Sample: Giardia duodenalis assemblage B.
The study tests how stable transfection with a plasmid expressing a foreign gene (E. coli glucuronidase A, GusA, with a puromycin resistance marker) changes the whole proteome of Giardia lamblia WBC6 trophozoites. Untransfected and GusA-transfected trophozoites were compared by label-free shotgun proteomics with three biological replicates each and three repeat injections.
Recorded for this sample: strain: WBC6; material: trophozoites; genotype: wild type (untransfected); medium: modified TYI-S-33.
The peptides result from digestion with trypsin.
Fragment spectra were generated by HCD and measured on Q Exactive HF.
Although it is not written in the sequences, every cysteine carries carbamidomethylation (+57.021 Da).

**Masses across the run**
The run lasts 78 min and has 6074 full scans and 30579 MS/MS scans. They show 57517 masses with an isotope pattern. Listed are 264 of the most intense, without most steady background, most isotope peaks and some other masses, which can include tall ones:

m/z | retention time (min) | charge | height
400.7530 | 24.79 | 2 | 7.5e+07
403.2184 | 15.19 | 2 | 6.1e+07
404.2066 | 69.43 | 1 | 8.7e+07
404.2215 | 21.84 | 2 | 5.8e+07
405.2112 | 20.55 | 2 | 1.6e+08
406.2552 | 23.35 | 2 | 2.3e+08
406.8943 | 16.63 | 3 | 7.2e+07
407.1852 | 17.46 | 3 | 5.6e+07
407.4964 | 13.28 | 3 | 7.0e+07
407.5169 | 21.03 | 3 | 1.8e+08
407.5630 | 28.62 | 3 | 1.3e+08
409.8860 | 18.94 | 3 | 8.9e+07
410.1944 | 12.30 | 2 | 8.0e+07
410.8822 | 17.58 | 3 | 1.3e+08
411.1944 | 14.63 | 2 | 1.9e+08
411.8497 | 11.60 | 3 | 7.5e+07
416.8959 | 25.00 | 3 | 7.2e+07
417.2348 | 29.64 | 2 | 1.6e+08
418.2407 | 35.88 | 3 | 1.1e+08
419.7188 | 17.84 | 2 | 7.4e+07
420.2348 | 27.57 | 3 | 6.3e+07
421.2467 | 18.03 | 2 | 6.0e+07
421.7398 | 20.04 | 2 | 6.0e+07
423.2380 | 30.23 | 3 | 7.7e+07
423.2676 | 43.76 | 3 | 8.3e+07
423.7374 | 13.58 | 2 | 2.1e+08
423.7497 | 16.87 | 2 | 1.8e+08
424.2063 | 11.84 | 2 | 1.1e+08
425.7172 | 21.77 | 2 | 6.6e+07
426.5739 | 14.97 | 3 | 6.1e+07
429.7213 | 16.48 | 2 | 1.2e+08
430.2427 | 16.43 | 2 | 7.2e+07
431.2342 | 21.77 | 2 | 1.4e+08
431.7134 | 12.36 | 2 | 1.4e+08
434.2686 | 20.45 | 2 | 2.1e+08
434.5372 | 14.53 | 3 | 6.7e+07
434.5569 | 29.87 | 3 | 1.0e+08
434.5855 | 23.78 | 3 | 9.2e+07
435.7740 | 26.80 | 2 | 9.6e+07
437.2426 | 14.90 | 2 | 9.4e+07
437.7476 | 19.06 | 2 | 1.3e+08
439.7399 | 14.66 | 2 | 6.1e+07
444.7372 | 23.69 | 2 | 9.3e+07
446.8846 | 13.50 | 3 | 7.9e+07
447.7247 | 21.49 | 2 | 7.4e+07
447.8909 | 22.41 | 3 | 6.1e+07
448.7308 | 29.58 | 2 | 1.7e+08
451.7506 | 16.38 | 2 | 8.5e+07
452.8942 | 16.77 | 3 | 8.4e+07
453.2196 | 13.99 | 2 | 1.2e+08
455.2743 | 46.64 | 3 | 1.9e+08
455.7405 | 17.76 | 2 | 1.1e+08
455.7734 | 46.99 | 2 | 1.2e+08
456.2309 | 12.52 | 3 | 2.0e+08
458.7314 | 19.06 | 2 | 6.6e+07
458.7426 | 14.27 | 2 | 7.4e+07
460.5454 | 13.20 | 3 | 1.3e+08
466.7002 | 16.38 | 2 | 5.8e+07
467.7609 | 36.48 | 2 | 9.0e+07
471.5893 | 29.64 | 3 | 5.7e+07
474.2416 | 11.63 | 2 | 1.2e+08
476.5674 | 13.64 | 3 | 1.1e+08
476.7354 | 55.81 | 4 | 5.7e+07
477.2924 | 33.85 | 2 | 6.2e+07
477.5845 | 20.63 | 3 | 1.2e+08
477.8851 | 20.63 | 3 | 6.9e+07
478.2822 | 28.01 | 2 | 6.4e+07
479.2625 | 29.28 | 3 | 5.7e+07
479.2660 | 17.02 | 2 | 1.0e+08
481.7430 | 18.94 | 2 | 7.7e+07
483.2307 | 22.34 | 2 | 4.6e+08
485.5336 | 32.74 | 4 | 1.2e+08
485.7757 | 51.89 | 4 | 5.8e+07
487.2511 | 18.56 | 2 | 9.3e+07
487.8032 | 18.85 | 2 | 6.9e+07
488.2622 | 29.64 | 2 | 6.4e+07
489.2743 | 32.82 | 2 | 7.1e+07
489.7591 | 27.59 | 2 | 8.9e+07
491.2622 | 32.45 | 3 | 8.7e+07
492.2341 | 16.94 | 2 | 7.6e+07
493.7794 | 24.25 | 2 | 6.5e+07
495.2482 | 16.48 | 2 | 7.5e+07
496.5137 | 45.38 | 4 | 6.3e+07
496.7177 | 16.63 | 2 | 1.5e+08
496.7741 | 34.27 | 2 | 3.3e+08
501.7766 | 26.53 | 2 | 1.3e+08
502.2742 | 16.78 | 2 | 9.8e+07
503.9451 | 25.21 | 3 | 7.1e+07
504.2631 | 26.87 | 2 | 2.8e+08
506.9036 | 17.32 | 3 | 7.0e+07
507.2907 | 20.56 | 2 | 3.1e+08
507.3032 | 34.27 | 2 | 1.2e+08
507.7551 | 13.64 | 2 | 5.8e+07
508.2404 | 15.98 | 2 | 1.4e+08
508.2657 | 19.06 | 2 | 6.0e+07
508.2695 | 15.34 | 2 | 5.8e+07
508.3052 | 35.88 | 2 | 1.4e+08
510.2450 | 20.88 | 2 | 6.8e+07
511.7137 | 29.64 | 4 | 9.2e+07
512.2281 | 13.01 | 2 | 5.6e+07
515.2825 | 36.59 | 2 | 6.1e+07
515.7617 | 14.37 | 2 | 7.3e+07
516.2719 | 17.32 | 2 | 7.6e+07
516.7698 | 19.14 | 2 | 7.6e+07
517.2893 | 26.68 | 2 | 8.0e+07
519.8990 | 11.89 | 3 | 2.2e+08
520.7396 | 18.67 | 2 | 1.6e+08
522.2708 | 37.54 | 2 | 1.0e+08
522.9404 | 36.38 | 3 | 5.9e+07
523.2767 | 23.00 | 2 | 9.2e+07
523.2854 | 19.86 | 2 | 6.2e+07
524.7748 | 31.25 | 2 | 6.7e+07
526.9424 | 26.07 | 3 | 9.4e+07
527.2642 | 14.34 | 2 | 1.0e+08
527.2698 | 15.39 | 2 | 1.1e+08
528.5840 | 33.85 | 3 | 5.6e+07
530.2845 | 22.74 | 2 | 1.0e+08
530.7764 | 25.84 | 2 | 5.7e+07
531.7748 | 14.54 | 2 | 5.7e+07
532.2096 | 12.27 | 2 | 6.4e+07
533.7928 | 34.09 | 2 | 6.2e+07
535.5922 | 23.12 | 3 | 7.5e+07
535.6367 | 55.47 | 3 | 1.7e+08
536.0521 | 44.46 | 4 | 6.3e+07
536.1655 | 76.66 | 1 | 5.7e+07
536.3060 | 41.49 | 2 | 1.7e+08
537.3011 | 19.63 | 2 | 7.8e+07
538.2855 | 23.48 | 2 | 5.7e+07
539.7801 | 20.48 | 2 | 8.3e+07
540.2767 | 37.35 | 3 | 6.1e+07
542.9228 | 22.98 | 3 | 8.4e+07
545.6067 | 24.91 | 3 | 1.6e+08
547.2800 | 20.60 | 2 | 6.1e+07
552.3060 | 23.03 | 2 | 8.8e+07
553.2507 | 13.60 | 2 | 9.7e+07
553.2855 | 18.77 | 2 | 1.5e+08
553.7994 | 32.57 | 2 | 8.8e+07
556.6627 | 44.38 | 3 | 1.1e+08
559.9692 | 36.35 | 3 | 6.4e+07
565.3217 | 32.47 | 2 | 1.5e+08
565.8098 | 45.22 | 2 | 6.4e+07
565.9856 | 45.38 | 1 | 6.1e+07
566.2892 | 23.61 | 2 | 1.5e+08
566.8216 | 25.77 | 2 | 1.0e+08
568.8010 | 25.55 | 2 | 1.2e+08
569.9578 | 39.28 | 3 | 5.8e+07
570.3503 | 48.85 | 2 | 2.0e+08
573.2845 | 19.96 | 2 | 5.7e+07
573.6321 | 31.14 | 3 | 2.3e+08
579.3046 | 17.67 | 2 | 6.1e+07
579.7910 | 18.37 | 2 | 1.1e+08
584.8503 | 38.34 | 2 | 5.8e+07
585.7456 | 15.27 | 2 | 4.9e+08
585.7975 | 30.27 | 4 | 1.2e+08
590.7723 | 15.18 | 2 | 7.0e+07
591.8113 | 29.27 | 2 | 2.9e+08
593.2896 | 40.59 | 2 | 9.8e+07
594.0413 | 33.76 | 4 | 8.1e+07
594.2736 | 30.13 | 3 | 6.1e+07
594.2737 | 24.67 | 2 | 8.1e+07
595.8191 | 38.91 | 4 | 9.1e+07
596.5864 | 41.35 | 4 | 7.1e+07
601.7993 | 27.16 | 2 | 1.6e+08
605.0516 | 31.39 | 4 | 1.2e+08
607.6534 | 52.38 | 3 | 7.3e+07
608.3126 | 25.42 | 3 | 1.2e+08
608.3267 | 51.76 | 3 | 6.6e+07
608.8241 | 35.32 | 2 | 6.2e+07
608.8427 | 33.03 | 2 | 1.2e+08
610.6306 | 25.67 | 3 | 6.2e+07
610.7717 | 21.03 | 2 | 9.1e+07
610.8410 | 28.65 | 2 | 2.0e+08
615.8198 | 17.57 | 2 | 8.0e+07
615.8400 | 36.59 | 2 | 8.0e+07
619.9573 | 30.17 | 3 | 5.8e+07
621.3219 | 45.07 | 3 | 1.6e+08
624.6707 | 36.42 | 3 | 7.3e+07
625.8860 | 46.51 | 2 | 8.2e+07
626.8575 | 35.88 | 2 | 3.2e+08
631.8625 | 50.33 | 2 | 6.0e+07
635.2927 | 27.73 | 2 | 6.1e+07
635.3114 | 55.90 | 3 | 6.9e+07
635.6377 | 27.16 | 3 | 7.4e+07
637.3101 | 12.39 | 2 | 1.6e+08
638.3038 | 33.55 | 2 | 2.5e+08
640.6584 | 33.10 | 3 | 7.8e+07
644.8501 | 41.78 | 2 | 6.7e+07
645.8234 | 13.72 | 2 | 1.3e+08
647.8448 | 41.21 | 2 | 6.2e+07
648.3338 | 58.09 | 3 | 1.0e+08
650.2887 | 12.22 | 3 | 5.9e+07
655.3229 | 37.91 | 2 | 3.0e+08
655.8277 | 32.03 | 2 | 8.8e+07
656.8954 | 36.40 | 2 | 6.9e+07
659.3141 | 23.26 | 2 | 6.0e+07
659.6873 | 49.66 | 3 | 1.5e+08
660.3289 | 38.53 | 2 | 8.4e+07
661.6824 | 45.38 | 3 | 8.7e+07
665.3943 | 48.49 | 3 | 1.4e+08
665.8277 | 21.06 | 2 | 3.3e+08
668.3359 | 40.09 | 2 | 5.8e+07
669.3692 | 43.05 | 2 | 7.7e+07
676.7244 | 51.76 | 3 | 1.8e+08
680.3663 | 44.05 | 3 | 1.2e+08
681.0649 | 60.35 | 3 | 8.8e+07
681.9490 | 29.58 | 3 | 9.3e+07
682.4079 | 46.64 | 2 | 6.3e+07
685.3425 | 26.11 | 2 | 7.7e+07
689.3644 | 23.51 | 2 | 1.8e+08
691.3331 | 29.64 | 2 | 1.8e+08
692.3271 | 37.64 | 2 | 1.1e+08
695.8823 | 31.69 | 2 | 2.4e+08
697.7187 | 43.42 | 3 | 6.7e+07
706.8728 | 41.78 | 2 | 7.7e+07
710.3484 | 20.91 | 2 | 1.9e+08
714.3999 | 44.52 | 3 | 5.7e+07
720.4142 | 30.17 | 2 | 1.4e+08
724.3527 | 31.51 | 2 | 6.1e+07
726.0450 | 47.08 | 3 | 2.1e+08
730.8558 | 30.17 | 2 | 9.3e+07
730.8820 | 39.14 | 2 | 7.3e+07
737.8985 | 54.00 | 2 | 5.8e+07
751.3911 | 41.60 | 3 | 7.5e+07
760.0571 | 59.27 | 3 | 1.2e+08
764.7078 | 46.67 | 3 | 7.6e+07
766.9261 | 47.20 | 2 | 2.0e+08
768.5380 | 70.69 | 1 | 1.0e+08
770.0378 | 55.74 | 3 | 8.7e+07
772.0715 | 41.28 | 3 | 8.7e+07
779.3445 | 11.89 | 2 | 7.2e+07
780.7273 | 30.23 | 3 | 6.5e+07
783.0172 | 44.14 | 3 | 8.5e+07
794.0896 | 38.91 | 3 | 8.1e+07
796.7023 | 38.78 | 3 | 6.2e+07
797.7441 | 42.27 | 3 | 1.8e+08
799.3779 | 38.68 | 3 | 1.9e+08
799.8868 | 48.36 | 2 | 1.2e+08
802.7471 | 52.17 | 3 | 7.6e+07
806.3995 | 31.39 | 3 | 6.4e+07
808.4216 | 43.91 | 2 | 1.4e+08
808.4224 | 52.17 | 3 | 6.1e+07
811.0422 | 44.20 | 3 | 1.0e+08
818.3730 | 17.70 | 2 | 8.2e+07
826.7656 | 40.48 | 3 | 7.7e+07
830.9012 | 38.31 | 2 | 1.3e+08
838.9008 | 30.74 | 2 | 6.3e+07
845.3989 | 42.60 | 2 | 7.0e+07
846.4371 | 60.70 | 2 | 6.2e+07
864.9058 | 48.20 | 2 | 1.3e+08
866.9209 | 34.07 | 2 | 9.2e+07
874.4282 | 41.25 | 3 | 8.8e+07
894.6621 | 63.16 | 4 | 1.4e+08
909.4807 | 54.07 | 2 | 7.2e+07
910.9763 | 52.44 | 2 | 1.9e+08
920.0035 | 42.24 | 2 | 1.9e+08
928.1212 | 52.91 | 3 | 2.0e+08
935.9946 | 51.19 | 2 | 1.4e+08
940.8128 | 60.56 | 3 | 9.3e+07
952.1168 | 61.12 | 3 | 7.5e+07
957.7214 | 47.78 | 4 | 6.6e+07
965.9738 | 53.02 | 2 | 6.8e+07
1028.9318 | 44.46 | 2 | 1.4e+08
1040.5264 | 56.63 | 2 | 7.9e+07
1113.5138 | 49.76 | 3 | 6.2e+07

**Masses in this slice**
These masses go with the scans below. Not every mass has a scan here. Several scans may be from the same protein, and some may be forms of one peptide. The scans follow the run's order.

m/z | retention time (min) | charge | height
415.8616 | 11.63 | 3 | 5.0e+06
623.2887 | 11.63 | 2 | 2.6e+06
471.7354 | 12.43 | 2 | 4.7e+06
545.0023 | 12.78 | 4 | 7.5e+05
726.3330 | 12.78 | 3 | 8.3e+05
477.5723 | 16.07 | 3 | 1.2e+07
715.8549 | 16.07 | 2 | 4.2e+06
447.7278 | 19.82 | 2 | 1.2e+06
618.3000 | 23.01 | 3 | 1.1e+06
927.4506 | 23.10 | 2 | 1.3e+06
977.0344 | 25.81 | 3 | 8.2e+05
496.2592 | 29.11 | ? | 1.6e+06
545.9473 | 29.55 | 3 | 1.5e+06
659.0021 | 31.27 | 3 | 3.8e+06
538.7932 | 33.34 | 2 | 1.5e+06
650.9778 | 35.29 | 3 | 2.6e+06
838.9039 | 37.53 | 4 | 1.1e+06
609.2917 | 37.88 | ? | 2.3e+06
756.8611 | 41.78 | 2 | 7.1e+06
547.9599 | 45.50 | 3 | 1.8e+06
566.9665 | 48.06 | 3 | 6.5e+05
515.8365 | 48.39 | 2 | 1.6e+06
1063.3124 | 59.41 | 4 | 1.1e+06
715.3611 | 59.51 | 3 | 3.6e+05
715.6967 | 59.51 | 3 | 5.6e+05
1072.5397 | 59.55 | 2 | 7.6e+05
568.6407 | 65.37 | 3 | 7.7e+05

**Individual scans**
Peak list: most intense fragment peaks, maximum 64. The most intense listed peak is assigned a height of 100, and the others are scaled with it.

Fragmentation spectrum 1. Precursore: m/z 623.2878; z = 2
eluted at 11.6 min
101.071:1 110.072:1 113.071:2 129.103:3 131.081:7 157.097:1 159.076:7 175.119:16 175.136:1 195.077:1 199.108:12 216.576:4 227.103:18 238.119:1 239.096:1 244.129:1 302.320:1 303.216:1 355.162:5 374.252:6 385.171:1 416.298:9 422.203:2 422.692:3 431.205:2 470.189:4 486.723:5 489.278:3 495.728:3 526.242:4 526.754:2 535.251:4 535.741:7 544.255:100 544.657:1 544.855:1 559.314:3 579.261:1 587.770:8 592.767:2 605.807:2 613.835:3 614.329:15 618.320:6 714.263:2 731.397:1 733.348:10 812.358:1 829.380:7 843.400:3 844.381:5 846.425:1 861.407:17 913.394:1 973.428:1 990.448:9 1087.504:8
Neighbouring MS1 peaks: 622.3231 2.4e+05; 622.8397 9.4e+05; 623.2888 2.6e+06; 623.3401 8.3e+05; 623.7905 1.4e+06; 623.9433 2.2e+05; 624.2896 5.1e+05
Best hit: ASPEQDEDAKR
Match probability: 99%
Could also be: none in contention
Explained peaks: 101.071 immonium Q, 131.081 a2, 159.076 b2, 175.119 y1, 199.108 internal PE-CO, 227.103 internal PE, 238.119 b3-H2O, 303.216 y2, 355.162 internal PEQ, 374.252 y3, 385.171 b4, 422.203 y7-H2O 2+, 422.692 y7-NH3 2+, 431.205 y7 2+, 470.189 internal PEQD, 486.723 y8-H2O 2+, 489.278 y4, 495.728 y8 2+, 535.251 y9-H2O 2+, 535.741 y9-NH3 2+, 544.255 y9 2+, 579.261 y10-NH3 2+, 587.770 y10 2+, 618.320 y5, 714.263 internal PEQDED, 733.348 y6, 843.400 y7-H2O, 844.381 y7-NH3, 861.407 y7, 973.428 y8-NH3, 990.448 y8, 1087.504 y9

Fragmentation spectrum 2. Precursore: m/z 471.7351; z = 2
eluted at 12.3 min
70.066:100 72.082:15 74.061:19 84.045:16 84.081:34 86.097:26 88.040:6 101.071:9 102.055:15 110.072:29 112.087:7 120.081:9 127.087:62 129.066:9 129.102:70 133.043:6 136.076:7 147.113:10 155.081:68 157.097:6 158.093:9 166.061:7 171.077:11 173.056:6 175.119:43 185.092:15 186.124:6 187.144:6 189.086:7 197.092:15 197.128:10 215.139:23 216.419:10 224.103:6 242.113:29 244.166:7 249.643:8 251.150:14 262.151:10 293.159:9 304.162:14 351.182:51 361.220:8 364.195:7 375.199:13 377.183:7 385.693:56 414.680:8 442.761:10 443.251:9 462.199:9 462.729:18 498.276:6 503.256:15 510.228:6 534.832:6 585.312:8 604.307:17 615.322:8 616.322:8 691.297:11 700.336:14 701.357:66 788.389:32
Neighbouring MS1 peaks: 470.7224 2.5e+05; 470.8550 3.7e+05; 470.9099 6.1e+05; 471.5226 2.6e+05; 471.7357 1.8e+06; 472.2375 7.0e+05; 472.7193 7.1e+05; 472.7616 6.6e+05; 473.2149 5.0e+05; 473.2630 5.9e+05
Best hit: GPSPTQAER
Match probability: 99%
Could also be: none in contention
Explained peaks: 70.066 immonium P, 74.061 immonium T, 84.045 immonium E-H2O, 101.071 immonium Q, 102.055 immonium E, 112.087 immonium R-NH3, 127.087 a2, 155.081 b2, 157.097 internal PS-CO, 158.093 y1-NH3, 175.119 y1, 185.092 internal PS, 224.103 b3-H2O, 242.113 b3, 304.162 y2, 351.182 y6 2+, 375.199 y3, 385.693 y7-H2O 2+, 462.729 precursor-H2O 2+, 503.256 y4, 604.307 y5, 701.357 y6, 788.389 y7

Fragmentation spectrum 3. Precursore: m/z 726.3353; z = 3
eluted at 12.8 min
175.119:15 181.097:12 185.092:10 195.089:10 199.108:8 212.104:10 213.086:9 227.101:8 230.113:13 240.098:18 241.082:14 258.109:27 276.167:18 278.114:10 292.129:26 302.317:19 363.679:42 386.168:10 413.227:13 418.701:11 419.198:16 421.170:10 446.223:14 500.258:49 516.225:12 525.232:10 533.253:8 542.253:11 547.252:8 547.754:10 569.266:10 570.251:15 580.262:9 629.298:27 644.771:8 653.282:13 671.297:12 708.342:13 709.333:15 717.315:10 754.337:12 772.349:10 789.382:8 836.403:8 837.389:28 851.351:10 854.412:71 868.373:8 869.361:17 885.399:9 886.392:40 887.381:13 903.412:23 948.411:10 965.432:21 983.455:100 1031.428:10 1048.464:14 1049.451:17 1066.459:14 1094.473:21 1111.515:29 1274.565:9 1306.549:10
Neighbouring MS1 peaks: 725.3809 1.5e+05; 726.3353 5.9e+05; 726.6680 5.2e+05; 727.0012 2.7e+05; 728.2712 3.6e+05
Best hit: QTNKDTTNYQEQPESHTR
Match probability: 99%
Could also be: none in contention
Explained peaks: 175.119 y1, 199.108 internal PE-CO, 212.104 b2-H2O, 213.086 b2-NH3, 227.101 internal PE, 230.113 b2, 240.098 internal QE-H2O, 258.109 internal QE, 276.167 y2, 278.114 internal NY, 292.129 internal YQ, 363.679 y6 2+, 386.168 internal QEQ, 413.227 y3, 418.701 y7-H2O 2+, 419.198 y7-NH3 2+, 421.170 internal YQE, 446.223 internal KDTT, 500.258 y4, 525.232 b9-NH3 2+, 547.252 y9-H2O 2+, 547.754 y9-NH3 2+, 569.266 b5-H2O, 570.251 b5-NH3, 629.298 y5, 653.282 b11-H2O 2+, 671.297 b6-NH3, 708.342 y6-H2O, 709.333 y6-NH3, 717.315 b12-H2O 2+, 772.349 b7-NH3, 789.382 b7, 836.403 y7-H2O, 837.389 y7-NH3, 854.412 y7, 885.399 b8-H2O, 886.392 b8-NH3, 903.412 b8, 965.432 y8-H2O, 983.455 y8, 1048.464 b9-H2O, 1049.451 b9-NH3, 1094.473 y9-NH3, 1111.515 y9, 1274.565 y10, 1306.549 b11-NH3

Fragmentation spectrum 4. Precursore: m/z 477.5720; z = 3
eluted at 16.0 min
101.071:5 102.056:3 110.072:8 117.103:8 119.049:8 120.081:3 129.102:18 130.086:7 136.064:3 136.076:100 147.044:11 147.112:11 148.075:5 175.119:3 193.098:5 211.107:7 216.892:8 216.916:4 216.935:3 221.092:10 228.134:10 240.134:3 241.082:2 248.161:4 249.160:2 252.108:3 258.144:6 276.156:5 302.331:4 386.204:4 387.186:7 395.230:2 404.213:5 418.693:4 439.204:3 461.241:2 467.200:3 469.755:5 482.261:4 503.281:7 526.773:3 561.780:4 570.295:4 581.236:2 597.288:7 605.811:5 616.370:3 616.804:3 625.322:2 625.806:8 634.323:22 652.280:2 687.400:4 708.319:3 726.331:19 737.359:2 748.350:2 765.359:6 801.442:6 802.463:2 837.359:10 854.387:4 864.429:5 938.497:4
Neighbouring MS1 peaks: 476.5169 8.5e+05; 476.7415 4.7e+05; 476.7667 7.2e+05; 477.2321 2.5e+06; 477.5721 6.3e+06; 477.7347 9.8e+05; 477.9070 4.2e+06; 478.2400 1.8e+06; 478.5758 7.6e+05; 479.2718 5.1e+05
Best hit: YGASNHNALVQEK
Match probability: 99%
Could also be: none in contention
Explained peaks: 101.071 immonium Q, 102.056 immonium E, 110.072 immonium H, 129.102 y1-H2O, 130.086 y1-NH3, 136.076 immonium Y, 147.112 y1, 193.098 a2, 221.092 b2, 252.108 internal NH, 258.144 y2-H2O, 276.156 y2, 386.204 y3-H2O, 387.186 y3-NH3, 404.213 y3, 461.241 y8-NH3 2+, 469.755 y8 2+, 503.281 y4, 526.773 y9 2+, 561.780 y10-NH3 2+, 570.295 y10 2+, 597.288 y11-NH3 2+, 605.811 y11 2+, 616.370 y5, 625.322 y12-H2O 2+, 625.806 y12-NH3 2+, 634.323 y12 2+, 687.400 y6, 801.442 y7, 938.497 y8
Probable second peptide in the scan: VQEDSFTK/2 at m/z 477.23, with 228.134 b2, 248.161 y2, 395.230 y3, 482.261 y4, 726.331 y6, 854.387 y7

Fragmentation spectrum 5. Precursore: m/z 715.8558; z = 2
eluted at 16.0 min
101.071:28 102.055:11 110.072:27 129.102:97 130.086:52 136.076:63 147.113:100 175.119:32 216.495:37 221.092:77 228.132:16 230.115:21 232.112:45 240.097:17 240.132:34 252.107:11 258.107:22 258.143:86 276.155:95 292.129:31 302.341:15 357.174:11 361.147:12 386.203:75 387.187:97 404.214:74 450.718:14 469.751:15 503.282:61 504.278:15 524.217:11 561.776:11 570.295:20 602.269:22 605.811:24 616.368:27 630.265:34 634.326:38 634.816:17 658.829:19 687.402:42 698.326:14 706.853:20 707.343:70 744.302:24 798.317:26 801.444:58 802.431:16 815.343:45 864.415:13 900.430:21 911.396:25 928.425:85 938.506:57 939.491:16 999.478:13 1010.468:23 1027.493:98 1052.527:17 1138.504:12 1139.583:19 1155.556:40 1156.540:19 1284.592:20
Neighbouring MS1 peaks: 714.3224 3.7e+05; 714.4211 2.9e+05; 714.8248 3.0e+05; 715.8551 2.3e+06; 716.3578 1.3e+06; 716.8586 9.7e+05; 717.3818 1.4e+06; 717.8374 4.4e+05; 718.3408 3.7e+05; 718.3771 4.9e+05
Same neutral mass as scan 4, in a different charge state and at about the same time. Recurring here: scan 4's y5, y6, y7, y8, y8 2+, y10 2+, y11 2+ and y12 2+.
Best hit: YGASNHNALVQEK
Match probability: 99%
Could also be: none in contention
Explained peaks: 101.071 immonium Q, 102.055 immonium E, 110.072 immonium H, 129.102 y1-H2O, 130.086 y1-NH3, 136.076 immonium Y, 147.113 y1, 221.092 b2, 228.132 internal VQ, 230.115 internal QE-CO, 240.097 internal QE-H2O, 252.107 internal NH, 258.107 internal QE, 258.143 y2-H2O, 276.155 y2, 292.129 b3, 357.174 internal VQE, 361.147 b4-H2O, 386.203 y3-H2O, 387.187 y3-NH3, 404.214 y3, 469.751 y8 2+, 503.282 y4, 561.776 y10-NH3 2+, 570.295 y10 2+, 602.269 a6, 605.811 y11 2+, 616.368 y5, 630.265 b6, 634.326 y12 2+, 687.402 y6, 706.853 precursor-H2O 2+, 707.343 precursor-NH3 2+, 744.302 b7, 798.317 b8-NH3, 801.444 y7, 815.343 b8, 900.430 a9, 911.396 b9-NH3, 928.425 b9, 938.506 y8, 1010.468 b10-NH3, 1027.493 b10, 1139.583 y10, 1155.556 b11, 1284.592 b12

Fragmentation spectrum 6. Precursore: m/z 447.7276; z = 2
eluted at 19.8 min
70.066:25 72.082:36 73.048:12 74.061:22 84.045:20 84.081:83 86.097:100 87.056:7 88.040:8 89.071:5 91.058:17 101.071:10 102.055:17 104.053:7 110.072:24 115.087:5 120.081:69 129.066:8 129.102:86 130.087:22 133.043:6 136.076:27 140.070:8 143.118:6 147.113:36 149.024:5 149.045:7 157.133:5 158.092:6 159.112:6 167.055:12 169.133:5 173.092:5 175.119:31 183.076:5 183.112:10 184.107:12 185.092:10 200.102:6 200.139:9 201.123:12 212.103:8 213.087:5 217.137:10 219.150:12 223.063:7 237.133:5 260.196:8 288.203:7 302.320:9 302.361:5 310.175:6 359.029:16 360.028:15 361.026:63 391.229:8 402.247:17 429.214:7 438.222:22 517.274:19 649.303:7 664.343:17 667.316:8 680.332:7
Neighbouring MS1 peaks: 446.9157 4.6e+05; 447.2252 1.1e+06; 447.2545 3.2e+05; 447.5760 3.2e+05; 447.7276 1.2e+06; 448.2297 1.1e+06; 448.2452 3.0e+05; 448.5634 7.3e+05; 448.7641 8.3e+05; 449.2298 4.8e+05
Best hit: QTFDNIR with an M+1 precursor
Match probability: 90%
Could also be: none in contention
Explained peaks: 74.061 immonium T, 84.045 immonium Q-NH3, 86.097 immonium L/I, 87.056 immonium N, 88.040 immonium D, 101.071 a1, 120.081 immonium F, 158.092 y1-NH3, 175.119 y1, 212.103 b2-H2O, 213.087 b2-NH3, 288.203 y2, 402.247 y3, 438.222 precursor-H2O 2+, 517.274 y4, 664.343 y5

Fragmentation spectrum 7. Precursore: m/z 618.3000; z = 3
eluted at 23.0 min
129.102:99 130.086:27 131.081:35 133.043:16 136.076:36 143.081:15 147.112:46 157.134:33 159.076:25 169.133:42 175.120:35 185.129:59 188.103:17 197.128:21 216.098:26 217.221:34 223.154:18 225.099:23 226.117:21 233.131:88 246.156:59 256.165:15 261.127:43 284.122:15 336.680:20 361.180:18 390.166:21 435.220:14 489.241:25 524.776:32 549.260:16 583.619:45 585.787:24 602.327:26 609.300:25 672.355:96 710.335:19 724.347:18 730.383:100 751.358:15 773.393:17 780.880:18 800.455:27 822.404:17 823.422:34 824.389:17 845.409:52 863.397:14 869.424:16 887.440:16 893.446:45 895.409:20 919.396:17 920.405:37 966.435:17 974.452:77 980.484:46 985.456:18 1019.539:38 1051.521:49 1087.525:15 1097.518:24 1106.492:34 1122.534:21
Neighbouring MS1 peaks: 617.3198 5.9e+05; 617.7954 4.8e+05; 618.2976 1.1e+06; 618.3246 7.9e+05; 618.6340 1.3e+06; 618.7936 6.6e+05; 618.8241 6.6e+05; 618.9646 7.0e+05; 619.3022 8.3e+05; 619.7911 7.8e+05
Best hit: KSATESFSGANTPGEIEK
Match probability: 90%
Could also be: none in contention
Explained peaks: 129.102 y1-H2O, 130.086 y1-NH3, 147.112 y1, 336.680 y6 2+, 435.220 y8-H2O 2+, 672.355 y6, 724.347 y14-H2O 2+, 751.358 b7, 773.393 y7, 869.424 y8-H2O, 887.440 y8, 895.409 b9, 966.435 b10
Probable second peptide in the scan: M[Oxidation]LEDQLQDAR/2 at m/z 617.79, with 175.120 y1, 246.156 y2, 261.127 b2, 361.180 y3, 390.166 b3, 489.241 y4, 730.383 y6, 845.409 y7, 974.452 y8, 1087.525 y9

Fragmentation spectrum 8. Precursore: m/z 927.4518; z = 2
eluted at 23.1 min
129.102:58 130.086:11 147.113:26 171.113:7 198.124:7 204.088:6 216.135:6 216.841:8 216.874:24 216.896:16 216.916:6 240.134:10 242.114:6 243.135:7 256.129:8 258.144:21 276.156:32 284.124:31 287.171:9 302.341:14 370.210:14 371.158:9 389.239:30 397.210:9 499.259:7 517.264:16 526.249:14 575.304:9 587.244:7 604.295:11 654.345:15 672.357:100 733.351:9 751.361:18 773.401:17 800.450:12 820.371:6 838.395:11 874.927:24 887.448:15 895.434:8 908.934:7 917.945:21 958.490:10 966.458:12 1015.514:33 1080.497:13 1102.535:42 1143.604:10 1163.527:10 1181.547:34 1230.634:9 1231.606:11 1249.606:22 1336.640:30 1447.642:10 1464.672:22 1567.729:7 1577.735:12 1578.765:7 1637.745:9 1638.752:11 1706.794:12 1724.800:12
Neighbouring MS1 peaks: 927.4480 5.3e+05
Best hit: KSATESFSGANTPGEIEK with an M+1 precursor
Match probability: 99%
Could also be: none in contention
Explained peaks: 129.102 y1-H2O, 130.086 y1-NH3, 147.113 y1, 198.124 b2-H2O, 216.135 b2, 243.135 internal EI, 256.129 internal TPG, 258.144 y2-H2O, 276.156 y2, 284.124 internal PGE, 287.171 b3, 370.210 b4-H2O, 389.239 y3, 397.210 internal PGEI, 499.259 b5-H2O, 517.264 b5, 526.249 internal PGEIE, 575.304 y5, 604.295 b6, 654.345 y6-H2O, 672.357 y6, 733.351 y14 2+, 751.361 b7, 773.401 y7, 838.395 b8, 887.448 y8, 917.945 precursor-H2O 2+, 958.490 y9, 966.458 b10, 1015.514 y10, 1080.497 b11, 1102.535 y11, 1163.527 b12-H2O, 1181.547 b12, 1231.606 y12-H2O, 1249.606 y12, 1336.640 y13, 1447.642 b15-NH3, 1464.672 b15, 1577.735 b16, 1637.745 y16, 1638.752 y16 13C, 1706.794 b17, 1724.800 y17

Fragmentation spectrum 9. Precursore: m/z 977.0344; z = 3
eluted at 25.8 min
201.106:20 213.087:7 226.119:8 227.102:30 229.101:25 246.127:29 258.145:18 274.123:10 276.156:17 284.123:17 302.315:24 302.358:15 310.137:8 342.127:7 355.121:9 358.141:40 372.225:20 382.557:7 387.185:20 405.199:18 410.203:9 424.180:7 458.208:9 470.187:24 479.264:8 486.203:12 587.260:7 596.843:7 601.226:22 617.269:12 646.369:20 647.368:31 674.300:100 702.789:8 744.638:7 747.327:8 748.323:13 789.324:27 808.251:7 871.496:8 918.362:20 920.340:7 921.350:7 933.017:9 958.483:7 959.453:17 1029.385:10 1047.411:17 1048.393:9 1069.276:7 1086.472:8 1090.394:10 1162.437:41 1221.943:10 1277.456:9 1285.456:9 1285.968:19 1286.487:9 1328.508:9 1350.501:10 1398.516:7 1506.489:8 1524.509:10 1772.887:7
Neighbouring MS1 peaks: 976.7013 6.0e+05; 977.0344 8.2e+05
Best hit: MPEGADFGDEEDDDNKDEEDGPDEEK with an M+2 precursor
Match probability: 99%
Could also be: none in contention
Explained peaks: 201.106 a2, 213.087 internal PD, 227.102 internal PE, 229.101 b2, 258.145 y2-H2O, 276.156 y2, 284.123 internal PEG, 342.127 internal PDE, 358.141 b3, 387.185 y3-H2O, 405.199 y3, 458.208 a5, 470.187 internal PEGAD, 486.203 b5, 601.226 b6, 617.269 y5, 674.300 y6, 702.789 y12 2+, 789.324 y7, 918.362 y8, 920.340 b9, 921.350 b9 13C, 1029.385 y9-H2O, 1047.411 y9, 1090.394 y19 2+, 1162.437 y10, 1285.456 y23 2+, 1285.968 y23 2+ 13C, 1398.516 y25 2+

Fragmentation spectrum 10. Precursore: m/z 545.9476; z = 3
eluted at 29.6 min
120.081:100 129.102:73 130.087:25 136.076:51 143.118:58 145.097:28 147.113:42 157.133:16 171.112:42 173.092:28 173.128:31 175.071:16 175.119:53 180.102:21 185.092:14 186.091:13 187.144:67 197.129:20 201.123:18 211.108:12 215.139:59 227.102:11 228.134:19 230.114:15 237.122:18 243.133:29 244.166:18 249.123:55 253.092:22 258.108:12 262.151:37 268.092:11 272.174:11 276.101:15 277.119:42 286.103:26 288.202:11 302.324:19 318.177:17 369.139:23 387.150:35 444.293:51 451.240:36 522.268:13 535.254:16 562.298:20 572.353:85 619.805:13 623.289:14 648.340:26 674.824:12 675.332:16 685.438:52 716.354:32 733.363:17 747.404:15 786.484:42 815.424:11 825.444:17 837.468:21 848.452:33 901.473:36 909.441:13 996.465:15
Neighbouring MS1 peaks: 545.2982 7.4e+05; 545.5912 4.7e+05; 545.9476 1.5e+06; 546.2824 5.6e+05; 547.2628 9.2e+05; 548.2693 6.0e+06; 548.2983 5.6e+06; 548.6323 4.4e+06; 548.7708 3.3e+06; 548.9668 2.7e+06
Best hit: AVVQELSSGKDAFER
Match probability: 90%
Could also be: none in contention
Explained peaks: 120.081 immonium F, 143.118 a2, 171.112 b2, 175.119 y1, 522.268 y4, 619.805 y11 2+, 674.824 y12-H2O 2+, 675.332 y12-NH3 2+, 733.363 y13 2+, 909.441 y8, 996.465 y9

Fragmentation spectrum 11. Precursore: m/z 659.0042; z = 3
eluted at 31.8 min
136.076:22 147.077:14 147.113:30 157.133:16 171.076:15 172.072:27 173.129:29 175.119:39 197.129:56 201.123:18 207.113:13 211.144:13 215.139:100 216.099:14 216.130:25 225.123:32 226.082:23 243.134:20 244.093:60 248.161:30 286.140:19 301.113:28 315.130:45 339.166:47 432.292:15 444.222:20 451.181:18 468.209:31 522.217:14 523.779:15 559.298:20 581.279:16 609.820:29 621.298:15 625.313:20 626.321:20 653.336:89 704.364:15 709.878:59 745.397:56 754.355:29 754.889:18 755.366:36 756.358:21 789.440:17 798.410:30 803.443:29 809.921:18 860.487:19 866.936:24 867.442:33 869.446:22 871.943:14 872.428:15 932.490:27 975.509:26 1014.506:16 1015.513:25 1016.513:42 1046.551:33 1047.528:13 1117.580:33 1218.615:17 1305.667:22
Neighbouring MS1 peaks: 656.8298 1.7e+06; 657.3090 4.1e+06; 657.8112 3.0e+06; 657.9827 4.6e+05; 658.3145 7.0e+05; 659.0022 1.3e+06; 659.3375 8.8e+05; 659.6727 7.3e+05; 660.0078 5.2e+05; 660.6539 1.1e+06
Best hit: ELNEALSTAADANKDALTK
Match probability: 99%
Could also be: none in contention
Explained peaks: 147.113 y1, 173.129 internal LS-CO, 201.123 internal LS, 215.139 a2, 216.099 internal NE-CO, 225.123 b2-H2O, 226.082 internal NE-H2O, 243.134 b2, 244.093 internal NE, 248.161 y2, 301.113 internal DAN, 315.130 internal NEA, 339.166 b3-H2O, 468.209 b4-H2O, 523.779 y10 2+, 559.298 y11 2+, 609.820 y12 2+, 653.336 y13 2+, 709.878 y14 2+, 745.397 y15 2+, 789.440 y7, 809.921 y16 2+, 860.487 y8, 866.936 y17 2+, 867.442 y17 2+ 13C, 975.509 y9, 1046.551 y10, 1117.580 y11, 1305.667 y13

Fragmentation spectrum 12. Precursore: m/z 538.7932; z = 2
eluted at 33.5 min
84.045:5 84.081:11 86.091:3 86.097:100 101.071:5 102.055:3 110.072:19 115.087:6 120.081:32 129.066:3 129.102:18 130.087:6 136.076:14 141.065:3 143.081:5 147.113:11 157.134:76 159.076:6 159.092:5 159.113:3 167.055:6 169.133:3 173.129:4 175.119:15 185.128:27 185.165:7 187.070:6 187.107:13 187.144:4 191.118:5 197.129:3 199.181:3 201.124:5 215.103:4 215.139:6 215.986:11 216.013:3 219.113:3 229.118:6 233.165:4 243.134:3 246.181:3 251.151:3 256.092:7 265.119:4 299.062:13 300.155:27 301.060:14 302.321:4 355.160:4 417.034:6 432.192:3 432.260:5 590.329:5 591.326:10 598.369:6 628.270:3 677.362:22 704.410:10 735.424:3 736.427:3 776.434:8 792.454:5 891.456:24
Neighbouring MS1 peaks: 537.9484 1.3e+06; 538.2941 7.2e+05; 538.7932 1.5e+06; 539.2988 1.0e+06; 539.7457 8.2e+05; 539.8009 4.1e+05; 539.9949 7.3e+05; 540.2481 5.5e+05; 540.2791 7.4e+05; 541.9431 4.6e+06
Best hit: ALDVSGTWVK with an M+1 precursor
Match probability: 90%
Could also be: none in contention
Explained peaks: 84.081 immonium K-NH3, 86.097 immonium L/I, 129.102 y1-H2O, 130.087 y1-NH3, 141.065 internal GT-H2O, 147.113 y1, 157.134 a2, 159.076 internal GT, 159.092 immonium W, 159.113 internal VS-CO, 185.128 b2, 187.107 internal VS, 201.124 internal LD-CO, 215.103 internal DV, 229.118 internal LD, 246.181 y2, 300.155 b3, 432.260 y3, 590.329 y5, 677.362 y6, 776.434 y7, 891.456 y8

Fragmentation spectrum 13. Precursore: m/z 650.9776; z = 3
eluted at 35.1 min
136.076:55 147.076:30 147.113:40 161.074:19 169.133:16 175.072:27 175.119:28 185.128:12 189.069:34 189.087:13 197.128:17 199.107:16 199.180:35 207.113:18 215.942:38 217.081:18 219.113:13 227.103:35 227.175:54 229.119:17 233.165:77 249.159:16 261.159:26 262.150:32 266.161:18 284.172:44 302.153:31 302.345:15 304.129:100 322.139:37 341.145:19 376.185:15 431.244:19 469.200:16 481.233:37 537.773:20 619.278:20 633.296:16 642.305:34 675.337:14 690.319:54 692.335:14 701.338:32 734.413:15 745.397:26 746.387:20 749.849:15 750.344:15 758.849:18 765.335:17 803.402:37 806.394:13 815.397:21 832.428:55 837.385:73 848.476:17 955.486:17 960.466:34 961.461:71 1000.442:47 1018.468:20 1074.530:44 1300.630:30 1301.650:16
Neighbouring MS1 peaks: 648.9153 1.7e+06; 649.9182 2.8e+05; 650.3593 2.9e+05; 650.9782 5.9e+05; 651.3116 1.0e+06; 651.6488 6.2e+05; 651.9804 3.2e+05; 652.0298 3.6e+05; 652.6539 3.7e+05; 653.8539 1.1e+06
Best hit: SSFIDTPENQSSNLFHK
Match probability: 99%
Could also be: none in contention
Explained peaks: 147.076 a2, 147.113 y1, 175.072 b2, 266.161 y2-H2O, 284.172 y2, 304.129 b3-H2O, 322.139 b3, 341.145 internal PEN, 376.185 internal FID, 431.244 y3, 537.773 y9 2+, 633.296 b6-H2O, 642.305 y11-NH3 2+, 692.335 y12-H2O 2+, 701.338 y12 2+, 745.397 y6, 749.849 y13-H2O 2+, 750.344 y13-NH3 2+, 758.849 y13 2+, 806.394 y14-H2O 2+, 815.397 y14 2+, 832.428 y7, 1074.530 y9, 1300.630 y11

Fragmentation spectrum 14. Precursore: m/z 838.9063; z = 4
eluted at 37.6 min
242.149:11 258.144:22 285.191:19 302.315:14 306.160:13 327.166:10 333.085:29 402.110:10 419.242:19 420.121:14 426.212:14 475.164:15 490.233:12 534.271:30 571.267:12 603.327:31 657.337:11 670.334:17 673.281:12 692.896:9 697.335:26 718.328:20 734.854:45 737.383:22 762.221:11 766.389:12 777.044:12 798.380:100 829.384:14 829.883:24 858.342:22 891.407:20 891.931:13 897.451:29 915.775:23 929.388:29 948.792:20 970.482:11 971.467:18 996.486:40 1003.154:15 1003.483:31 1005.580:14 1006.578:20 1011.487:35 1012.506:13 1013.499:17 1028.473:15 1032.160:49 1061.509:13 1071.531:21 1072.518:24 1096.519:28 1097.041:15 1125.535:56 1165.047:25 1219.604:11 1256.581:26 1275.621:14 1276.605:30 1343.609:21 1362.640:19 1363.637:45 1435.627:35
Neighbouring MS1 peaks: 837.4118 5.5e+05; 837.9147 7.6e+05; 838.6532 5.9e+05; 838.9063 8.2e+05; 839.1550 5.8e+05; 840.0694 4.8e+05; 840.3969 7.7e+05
Best hit: SAVSYVTSEVHAEPLPTDSRPDGTTESVTYR with an M+1 precursor
Match probability: 90%
Could also be: none in contention
Explained peaks: 258.144 b3, 327.166 b4-H2O, 426.212 internal RPDG, 490.233 y13 3+, 734.854 y13 2+, 777.044 y21 3+, 891.407 y16 2+, 915.775 y25 3+, 948.792 y26 3+, 996.486 y18 2+, 1003.154 y27 3+, 1003.483 y27 3+ 13C, 1013.499 y9, 1032.160 y28 3+, 1096.519 y20 2+, 1165.047 y21 2+, 1363.637 y12-H2O

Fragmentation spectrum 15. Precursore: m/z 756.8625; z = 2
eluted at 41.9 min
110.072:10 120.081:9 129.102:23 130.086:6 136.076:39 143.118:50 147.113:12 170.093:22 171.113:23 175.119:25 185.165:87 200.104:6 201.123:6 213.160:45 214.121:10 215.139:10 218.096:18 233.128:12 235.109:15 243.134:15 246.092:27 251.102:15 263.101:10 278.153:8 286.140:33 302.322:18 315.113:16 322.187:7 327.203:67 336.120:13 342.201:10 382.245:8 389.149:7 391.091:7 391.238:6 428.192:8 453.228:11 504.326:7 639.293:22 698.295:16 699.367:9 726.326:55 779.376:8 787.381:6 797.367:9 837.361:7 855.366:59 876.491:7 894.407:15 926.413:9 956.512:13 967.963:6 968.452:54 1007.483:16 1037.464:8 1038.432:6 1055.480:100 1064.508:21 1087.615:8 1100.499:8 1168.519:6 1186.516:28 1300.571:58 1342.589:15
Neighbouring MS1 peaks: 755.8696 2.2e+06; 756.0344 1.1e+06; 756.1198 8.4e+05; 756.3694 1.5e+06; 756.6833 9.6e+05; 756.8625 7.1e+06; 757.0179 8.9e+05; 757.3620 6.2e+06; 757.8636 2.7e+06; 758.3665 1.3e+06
Best hit: LVNMSLESGEMFR
Match probability: 99%
Could also be: none in contention
Explained peaks: 120.081 immonium F, 175.119 y1, 185.165 a2, 201.123 internal SL, 213.160 b2, 214.121 internal VN, 215.139 internal LE-CO, 218.096 internal NM-CO, 243.134 internal LE, 246.092 internal NM, 322.187 y2, 327.203 b3, 453.228 y3, 639.293 y5, 726.326 y6, 837.361 y7-H2O, 855.366 y7, 968.452 y8, 1037.464 y9-H2O, 1055.480 y9, 1168.519 y10-H2O, 1186.516 y10, 1300.571 y11

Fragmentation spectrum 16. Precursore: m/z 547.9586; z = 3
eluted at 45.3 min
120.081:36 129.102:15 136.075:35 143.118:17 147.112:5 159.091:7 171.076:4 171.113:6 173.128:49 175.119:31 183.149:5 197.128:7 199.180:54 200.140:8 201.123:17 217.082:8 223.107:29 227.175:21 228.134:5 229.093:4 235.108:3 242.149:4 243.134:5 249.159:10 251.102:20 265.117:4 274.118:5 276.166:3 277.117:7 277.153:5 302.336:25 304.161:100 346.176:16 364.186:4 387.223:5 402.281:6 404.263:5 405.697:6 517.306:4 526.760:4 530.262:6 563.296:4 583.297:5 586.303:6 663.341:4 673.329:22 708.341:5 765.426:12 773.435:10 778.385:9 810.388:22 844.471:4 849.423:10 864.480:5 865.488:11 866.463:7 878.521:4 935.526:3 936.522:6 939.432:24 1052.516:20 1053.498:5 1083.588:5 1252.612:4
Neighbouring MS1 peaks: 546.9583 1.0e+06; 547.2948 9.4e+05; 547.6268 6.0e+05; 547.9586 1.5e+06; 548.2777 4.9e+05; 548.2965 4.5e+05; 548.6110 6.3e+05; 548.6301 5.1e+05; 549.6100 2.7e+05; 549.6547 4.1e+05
Best hit: ILYSILEHSFYTR
Match probability: 99%
Could also be: none in contention
Explained peaks: 120.081 immonium F, 136.075 immonium Y, 175.119 y1, 199.180 a2, 227.175 b2, 276.166 y2, 346.176 internal LYS-H2O, 364.186 internal LYS, 405.697 y6 2+, 526.760 y8 2+, 583.297 y9 2+, 586.303 y4, 673.329 y5, 810.388 y6, 939.432 y7, 1052.516 y8

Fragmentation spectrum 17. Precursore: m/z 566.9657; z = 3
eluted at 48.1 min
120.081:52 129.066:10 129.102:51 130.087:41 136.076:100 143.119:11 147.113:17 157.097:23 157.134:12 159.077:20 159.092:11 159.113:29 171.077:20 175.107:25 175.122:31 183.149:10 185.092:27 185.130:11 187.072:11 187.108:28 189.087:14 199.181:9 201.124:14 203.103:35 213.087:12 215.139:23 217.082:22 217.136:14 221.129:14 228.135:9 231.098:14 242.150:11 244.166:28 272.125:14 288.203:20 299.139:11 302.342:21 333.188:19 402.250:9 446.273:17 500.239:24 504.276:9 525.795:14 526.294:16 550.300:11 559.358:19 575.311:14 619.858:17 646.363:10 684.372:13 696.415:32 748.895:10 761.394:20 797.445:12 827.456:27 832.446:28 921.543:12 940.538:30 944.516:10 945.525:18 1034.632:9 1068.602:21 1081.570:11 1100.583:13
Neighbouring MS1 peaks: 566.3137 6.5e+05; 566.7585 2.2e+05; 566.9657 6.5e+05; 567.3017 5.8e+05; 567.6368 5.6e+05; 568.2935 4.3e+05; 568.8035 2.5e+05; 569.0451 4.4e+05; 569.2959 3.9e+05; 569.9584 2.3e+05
Best hit: TTEEAVQLMHLIASR
Match probability: 99%
Could also be: none in contention
Explained peaks: 175.107 a2, 185.092 b2-H2O, 203.103 b2, 333.188 y3, 446.273 y4, 525.795 y9-H2O 2+, 526.294 y9-NH3 2+, 559.358 y5, 619.858 y11 2+, 684.372 y12 2+, 696.415 y6, 748.895 y13 2+, 827.456 y7, 940.538 y8, 1068.602 y9
Probable second peptide in the scan: TDYYTFYCAHFALLGMHR/4 at m/z 567.26, with 217.082 b2, 500.239 y4, 797.445 y7, 944.516 y8, 1081.570 y9

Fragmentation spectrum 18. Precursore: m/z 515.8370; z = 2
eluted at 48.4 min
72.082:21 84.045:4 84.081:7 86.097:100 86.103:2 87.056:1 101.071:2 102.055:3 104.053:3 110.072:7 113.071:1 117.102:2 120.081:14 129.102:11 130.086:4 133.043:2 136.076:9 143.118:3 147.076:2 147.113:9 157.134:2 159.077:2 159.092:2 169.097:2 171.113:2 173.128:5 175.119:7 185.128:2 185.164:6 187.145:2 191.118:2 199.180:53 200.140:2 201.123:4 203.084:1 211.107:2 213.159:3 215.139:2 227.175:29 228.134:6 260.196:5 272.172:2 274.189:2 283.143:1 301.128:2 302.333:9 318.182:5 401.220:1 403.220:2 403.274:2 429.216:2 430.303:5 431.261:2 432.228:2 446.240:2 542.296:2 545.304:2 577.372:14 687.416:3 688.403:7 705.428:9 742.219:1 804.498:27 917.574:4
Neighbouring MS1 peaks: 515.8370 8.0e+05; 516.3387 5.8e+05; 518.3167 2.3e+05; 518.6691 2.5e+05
Best hit: LLVQFGLLK
Match probability: 99%
Could also be: none in contention
Explained peaks: 72.082 immonium V, 84.045 immonium Q-NH3, 84.081 immonium K-NH3, 86.097 immonium L/I, 101.071 immonium Q, 120.081 immonium F, 129.102 y1-H2O, 130.086 y1-NH3, 143.118 internal GL-CO, 147.113 y1, 171.113 internal GL, 185.164 internal LV-CO, 199.180 a2, 200.140 internal VQ-CO, 213.159 internal LV, 227.175 b2, 228.134 internal VQ, 260.196 y2, 318.182 internal FGL, 430.303 y4, 446.240 internal QFGL, 577.372 y5, 688.403 y6-NH3, 705.428 y6, 804.498 y7, 917.574 y8

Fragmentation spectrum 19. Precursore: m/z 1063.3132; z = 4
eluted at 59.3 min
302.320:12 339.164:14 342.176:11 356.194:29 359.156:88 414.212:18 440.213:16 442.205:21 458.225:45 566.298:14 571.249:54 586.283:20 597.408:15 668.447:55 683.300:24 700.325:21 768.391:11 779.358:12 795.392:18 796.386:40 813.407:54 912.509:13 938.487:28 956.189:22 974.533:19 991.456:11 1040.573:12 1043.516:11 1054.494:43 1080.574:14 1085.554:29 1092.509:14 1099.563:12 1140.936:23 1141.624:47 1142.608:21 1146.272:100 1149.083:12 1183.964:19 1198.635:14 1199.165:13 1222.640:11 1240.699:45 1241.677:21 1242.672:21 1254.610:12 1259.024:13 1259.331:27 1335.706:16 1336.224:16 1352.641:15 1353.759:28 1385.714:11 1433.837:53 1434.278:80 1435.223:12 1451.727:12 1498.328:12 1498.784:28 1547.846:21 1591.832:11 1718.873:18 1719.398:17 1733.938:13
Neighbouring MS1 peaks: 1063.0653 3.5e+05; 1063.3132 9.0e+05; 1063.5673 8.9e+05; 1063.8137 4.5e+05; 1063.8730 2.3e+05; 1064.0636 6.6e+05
Best hit: TEQVQNLPTGWEPVSVSHTLQALSVGHLVTQEDAPVILR with an M+1 precursor
Match probability: 75%
Could also be: TEQVQNLPTGWEPVSVSHTLQ[Deamidated]ALSVGHLVTQEDAPVILR [20%]
Explained peaks, assuming the first: 342.176 internal VQN, 356.194 internal QVQ, 359.156 b3, 440.213 b4-H2O, 442.205 internal PTGW, 458.225 b4, 571.249 internal PTGWE, 586.283 b5, 597.408 y5, 668.447 y6, 683.300 b6-NH3, 700.325 b6, 795.392 b7-H2O, 796.386 b7-NH3, 813.407 b7, 912.509 y8, 956.189 y27 3+, 1040.573 y9, 1141.624 y10, 1146.272 y32 3+, 1183.964 y33 3+, 1199.165 y22 2+, 1240.699 y11, 1242.672 y23 2+, 1254.610 b11, 1335.706 y25 2+, 1353.759 y12, 1498.328 y28 2+, 1547.846 y14, 1733.938 y16

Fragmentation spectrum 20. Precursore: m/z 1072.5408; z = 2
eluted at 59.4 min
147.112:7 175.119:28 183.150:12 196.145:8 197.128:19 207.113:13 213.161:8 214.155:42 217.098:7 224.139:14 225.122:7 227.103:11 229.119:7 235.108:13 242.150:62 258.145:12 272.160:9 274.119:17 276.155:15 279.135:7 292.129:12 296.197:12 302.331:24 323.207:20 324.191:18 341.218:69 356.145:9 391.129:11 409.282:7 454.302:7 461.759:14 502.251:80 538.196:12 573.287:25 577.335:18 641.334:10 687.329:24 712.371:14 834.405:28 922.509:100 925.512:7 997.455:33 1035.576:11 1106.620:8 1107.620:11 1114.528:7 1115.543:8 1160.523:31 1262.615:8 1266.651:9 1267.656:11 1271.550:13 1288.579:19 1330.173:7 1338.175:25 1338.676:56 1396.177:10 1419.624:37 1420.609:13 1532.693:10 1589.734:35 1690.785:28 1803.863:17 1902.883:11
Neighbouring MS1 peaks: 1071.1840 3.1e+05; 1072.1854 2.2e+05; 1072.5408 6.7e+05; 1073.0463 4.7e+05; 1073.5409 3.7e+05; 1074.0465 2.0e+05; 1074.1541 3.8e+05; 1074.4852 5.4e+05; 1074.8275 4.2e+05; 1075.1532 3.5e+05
Best hit: QLVLTGLMQYYFNAPEEK
Match probability: 99%
Could also be: none in contention
Explained peaks: 147.112 y1, 213.161 internal LV, 214.155 a2, 224.139 b2-H2O, 225.122 b2-NH3, 227.103 internal PE, 242.150 b2, 258.145 y2-H2O, 272.160 internal LTG, 276.155 y2, 292.129 internal QY, 323.207 b3-H2O, 324.191 b3-NH3, 341.218 b3, 356.145 internal PEE, 454.302 b4, 502.251 y4, 573.287 y5, 687.329 y6, 834.405 y7, 997.455 y8, 1160.523 y9, 1271.550 y10-NH3, 1288.579 y10, 1419.624 y11, 1532.693 y12, 1589.734 y13, 1690.785 y14, 1803.863 y15

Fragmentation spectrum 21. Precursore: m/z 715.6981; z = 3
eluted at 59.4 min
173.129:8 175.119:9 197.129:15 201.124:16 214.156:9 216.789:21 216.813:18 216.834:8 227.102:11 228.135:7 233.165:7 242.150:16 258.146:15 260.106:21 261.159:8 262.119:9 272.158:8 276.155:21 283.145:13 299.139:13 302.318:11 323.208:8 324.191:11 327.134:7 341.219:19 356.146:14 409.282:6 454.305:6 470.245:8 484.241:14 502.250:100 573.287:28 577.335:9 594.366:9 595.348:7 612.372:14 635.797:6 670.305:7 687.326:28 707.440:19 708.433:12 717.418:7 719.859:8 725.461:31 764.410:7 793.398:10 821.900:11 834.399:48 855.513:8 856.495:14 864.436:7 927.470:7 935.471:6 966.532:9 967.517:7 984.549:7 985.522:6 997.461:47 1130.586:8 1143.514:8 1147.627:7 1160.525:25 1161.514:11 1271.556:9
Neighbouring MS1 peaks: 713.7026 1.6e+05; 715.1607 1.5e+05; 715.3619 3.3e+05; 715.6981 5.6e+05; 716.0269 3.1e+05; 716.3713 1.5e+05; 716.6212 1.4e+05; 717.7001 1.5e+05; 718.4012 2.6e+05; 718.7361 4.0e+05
Best hit: QLVLTGLMQYYFNAPEEK with an M+1 precursor
Match probability: 99%
Could also be: none in contention
Explained peaks: 214.156 a2, 227.102 internal PE, 242.150 b2, 258.146 y2-H2O, 260.106 internal MQ, 262.119 internal FN, 272.158 internal LTG, 276.155 y2, 299.139 internal YY-CO, 323.208 b3-H2O, 324.191 b3-NH3, 327.134 internal YY, 341.219 b3, 356.146 internal PEE, 454.305 b4, 484.241 y4-H2O, 502.250 y4, 573.287 y5, 594.366 b6-H2O, 595.348 b6-NH3, 612.372 b6, 635.797 y10-H2O 2+, 670.305 y6-NH3, 687.326 y6, 707.440 b7-H2O, 708.433 b7-NH3, 725.461 b7, 834.399 y7, 856.495 b8, 966.532 b9-H2O, 967.517 b9-NH3, 984.549 b9, 997.461 y8, 1130.586 b10-NH3, 1143.514 y9-NH3, 1147.627 b10, 1160.525 y9, 1271.556 y10-NH3

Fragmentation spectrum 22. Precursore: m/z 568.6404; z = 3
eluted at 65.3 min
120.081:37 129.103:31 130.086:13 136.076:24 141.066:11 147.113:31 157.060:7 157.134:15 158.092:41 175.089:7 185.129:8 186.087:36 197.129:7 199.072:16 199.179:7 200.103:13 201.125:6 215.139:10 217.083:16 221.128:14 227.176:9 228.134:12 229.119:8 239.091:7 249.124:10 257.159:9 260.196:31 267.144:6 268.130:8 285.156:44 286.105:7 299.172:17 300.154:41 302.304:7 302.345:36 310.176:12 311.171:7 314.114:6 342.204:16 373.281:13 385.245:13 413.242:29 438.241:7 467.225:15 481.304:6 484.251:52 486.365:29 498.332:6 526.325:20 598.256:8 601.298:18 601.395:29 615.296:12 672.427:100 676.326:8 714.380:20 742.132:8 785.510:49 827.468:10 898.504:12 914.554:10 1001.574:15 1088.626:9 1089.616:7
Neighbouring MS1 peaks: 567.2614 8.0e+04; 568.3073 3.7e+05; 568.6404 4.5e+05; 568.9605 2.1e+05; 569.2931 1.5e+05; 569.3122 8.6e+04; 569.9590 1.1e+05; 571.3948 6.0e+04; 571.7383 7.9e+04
Best hit: NAVQAMSSEIADLLLK with an M+1 precursor
Match probability: 99%
Could also be: none in contention
Explained peaks: 129.103 y1-H2O, 130.086 y1-NH3, 147.113 y1, 157.134 internal IA-CO, 158.092 a2, 185.129 internal IA, 186.087 b2, 199.072 internal SE-H2O, 199.179 internal LL-CO, 200.103 internal QA, 201.125 internal DL-CO, 217.083 internal SE, 227.176 internal LL, 228.134 internal VQ, 229.119 internal DL, 257.159 a3, 260.196 y2, 267.144 b3-H2O, 268.130 b3-NH3, 285.156 b3, 299.172 internal AVQ, 300.154 internal IAD, 342.204 internal DLL, 373.281 y3, 413.242 internal IADL, 467.225 b5-NH3, 484.251 b5, 486.365 y4, 601.395 y5, 615.296 b6, 672.427 y6, 785.510 y7, 914.554 y8, 1088.626 y10

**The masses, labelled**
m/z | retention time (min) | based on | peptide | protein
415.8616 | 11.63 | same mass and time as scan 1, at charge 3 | ASPEQDEDAKR | -
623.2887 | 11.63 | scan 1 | ASPEQDEDAKR | -
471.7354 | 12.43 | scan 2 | GPSPTQAER | -
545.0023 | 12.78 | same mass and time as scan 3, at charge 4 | QTNKDTTNYQEQPESHTR | -
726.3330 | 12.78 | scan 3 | QTNKDTTNYQEQPESHTR | -
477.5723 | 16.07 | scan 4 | YGASNHNALVQEK | -
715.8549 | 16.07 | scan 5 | YGASNHNALVQEK | -
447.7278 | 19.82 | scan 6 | QTFDNIR with an M+1 precursor | -
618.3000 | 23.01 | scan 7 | KSATESFSGANTPGEIEK | -
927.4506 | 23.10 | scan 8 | KSATESFSGANTPGEIEK with an M+1 precursor | -
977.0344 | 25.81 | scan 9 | MPEGADFGDEEDDDNKDEEDGPDEEK with an M+2 precursor | -
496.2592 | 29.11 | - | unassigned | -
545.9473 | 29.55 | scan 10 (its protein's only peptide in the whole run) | AVVQELSSGKDAFER | Uncharacterized protein (A0A132NTF8) (rests on one peptide)
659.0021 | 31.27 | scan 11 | ELNEALSTAADANKDALTK | -
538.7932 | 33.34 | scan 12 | ALDVSGTWVK with an M+1 precursor | -
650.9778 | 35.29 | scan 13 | SSFIDTPENQSSNLFHK | -
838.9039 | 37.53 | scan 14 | SAVSYVTSEVHAEPLPTDSRPDGTTESVTYR with an M+1 precursor | -
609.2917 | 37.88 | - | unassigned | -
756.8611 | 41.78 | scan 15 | LVNMSLESGEMFR | -
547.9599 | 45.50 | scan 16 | ILYSILEHSFYTR | -
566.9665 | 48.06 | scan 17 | TTEEAVQLMHLIASR | -
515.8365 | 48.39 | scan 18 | LLVQFGLLK | -
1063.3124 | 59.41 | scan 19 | TEQVQNLPTGWEPVSVSHTLQALSVGHLVTQEDAPVILR with an M+1 precursor (uncertain) | -
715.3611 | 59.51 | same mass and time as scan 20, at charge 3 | QLVLTGLMQYYFNAPEEK | -
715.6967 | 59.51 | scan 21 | QLVLTGLMQYYFNAPEEK with an M+1 precursor | -
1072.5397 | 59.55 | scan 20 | QLVLTGLMQYYFNAPEEK | -
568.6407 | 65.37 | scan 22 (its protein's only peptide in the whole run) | NAVQAMSSEIADLLLK with an M+1 precursor | Uncharacterized protein (A0A132NTF8) (rests on one peptide)

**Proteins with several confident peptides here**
- Scans 10 and 22: 2 peptides of Uncharacterized protein (QR46_2653, A0A132NTF8). These scans cover residues 166-181 and 578-592 of its 694 residues.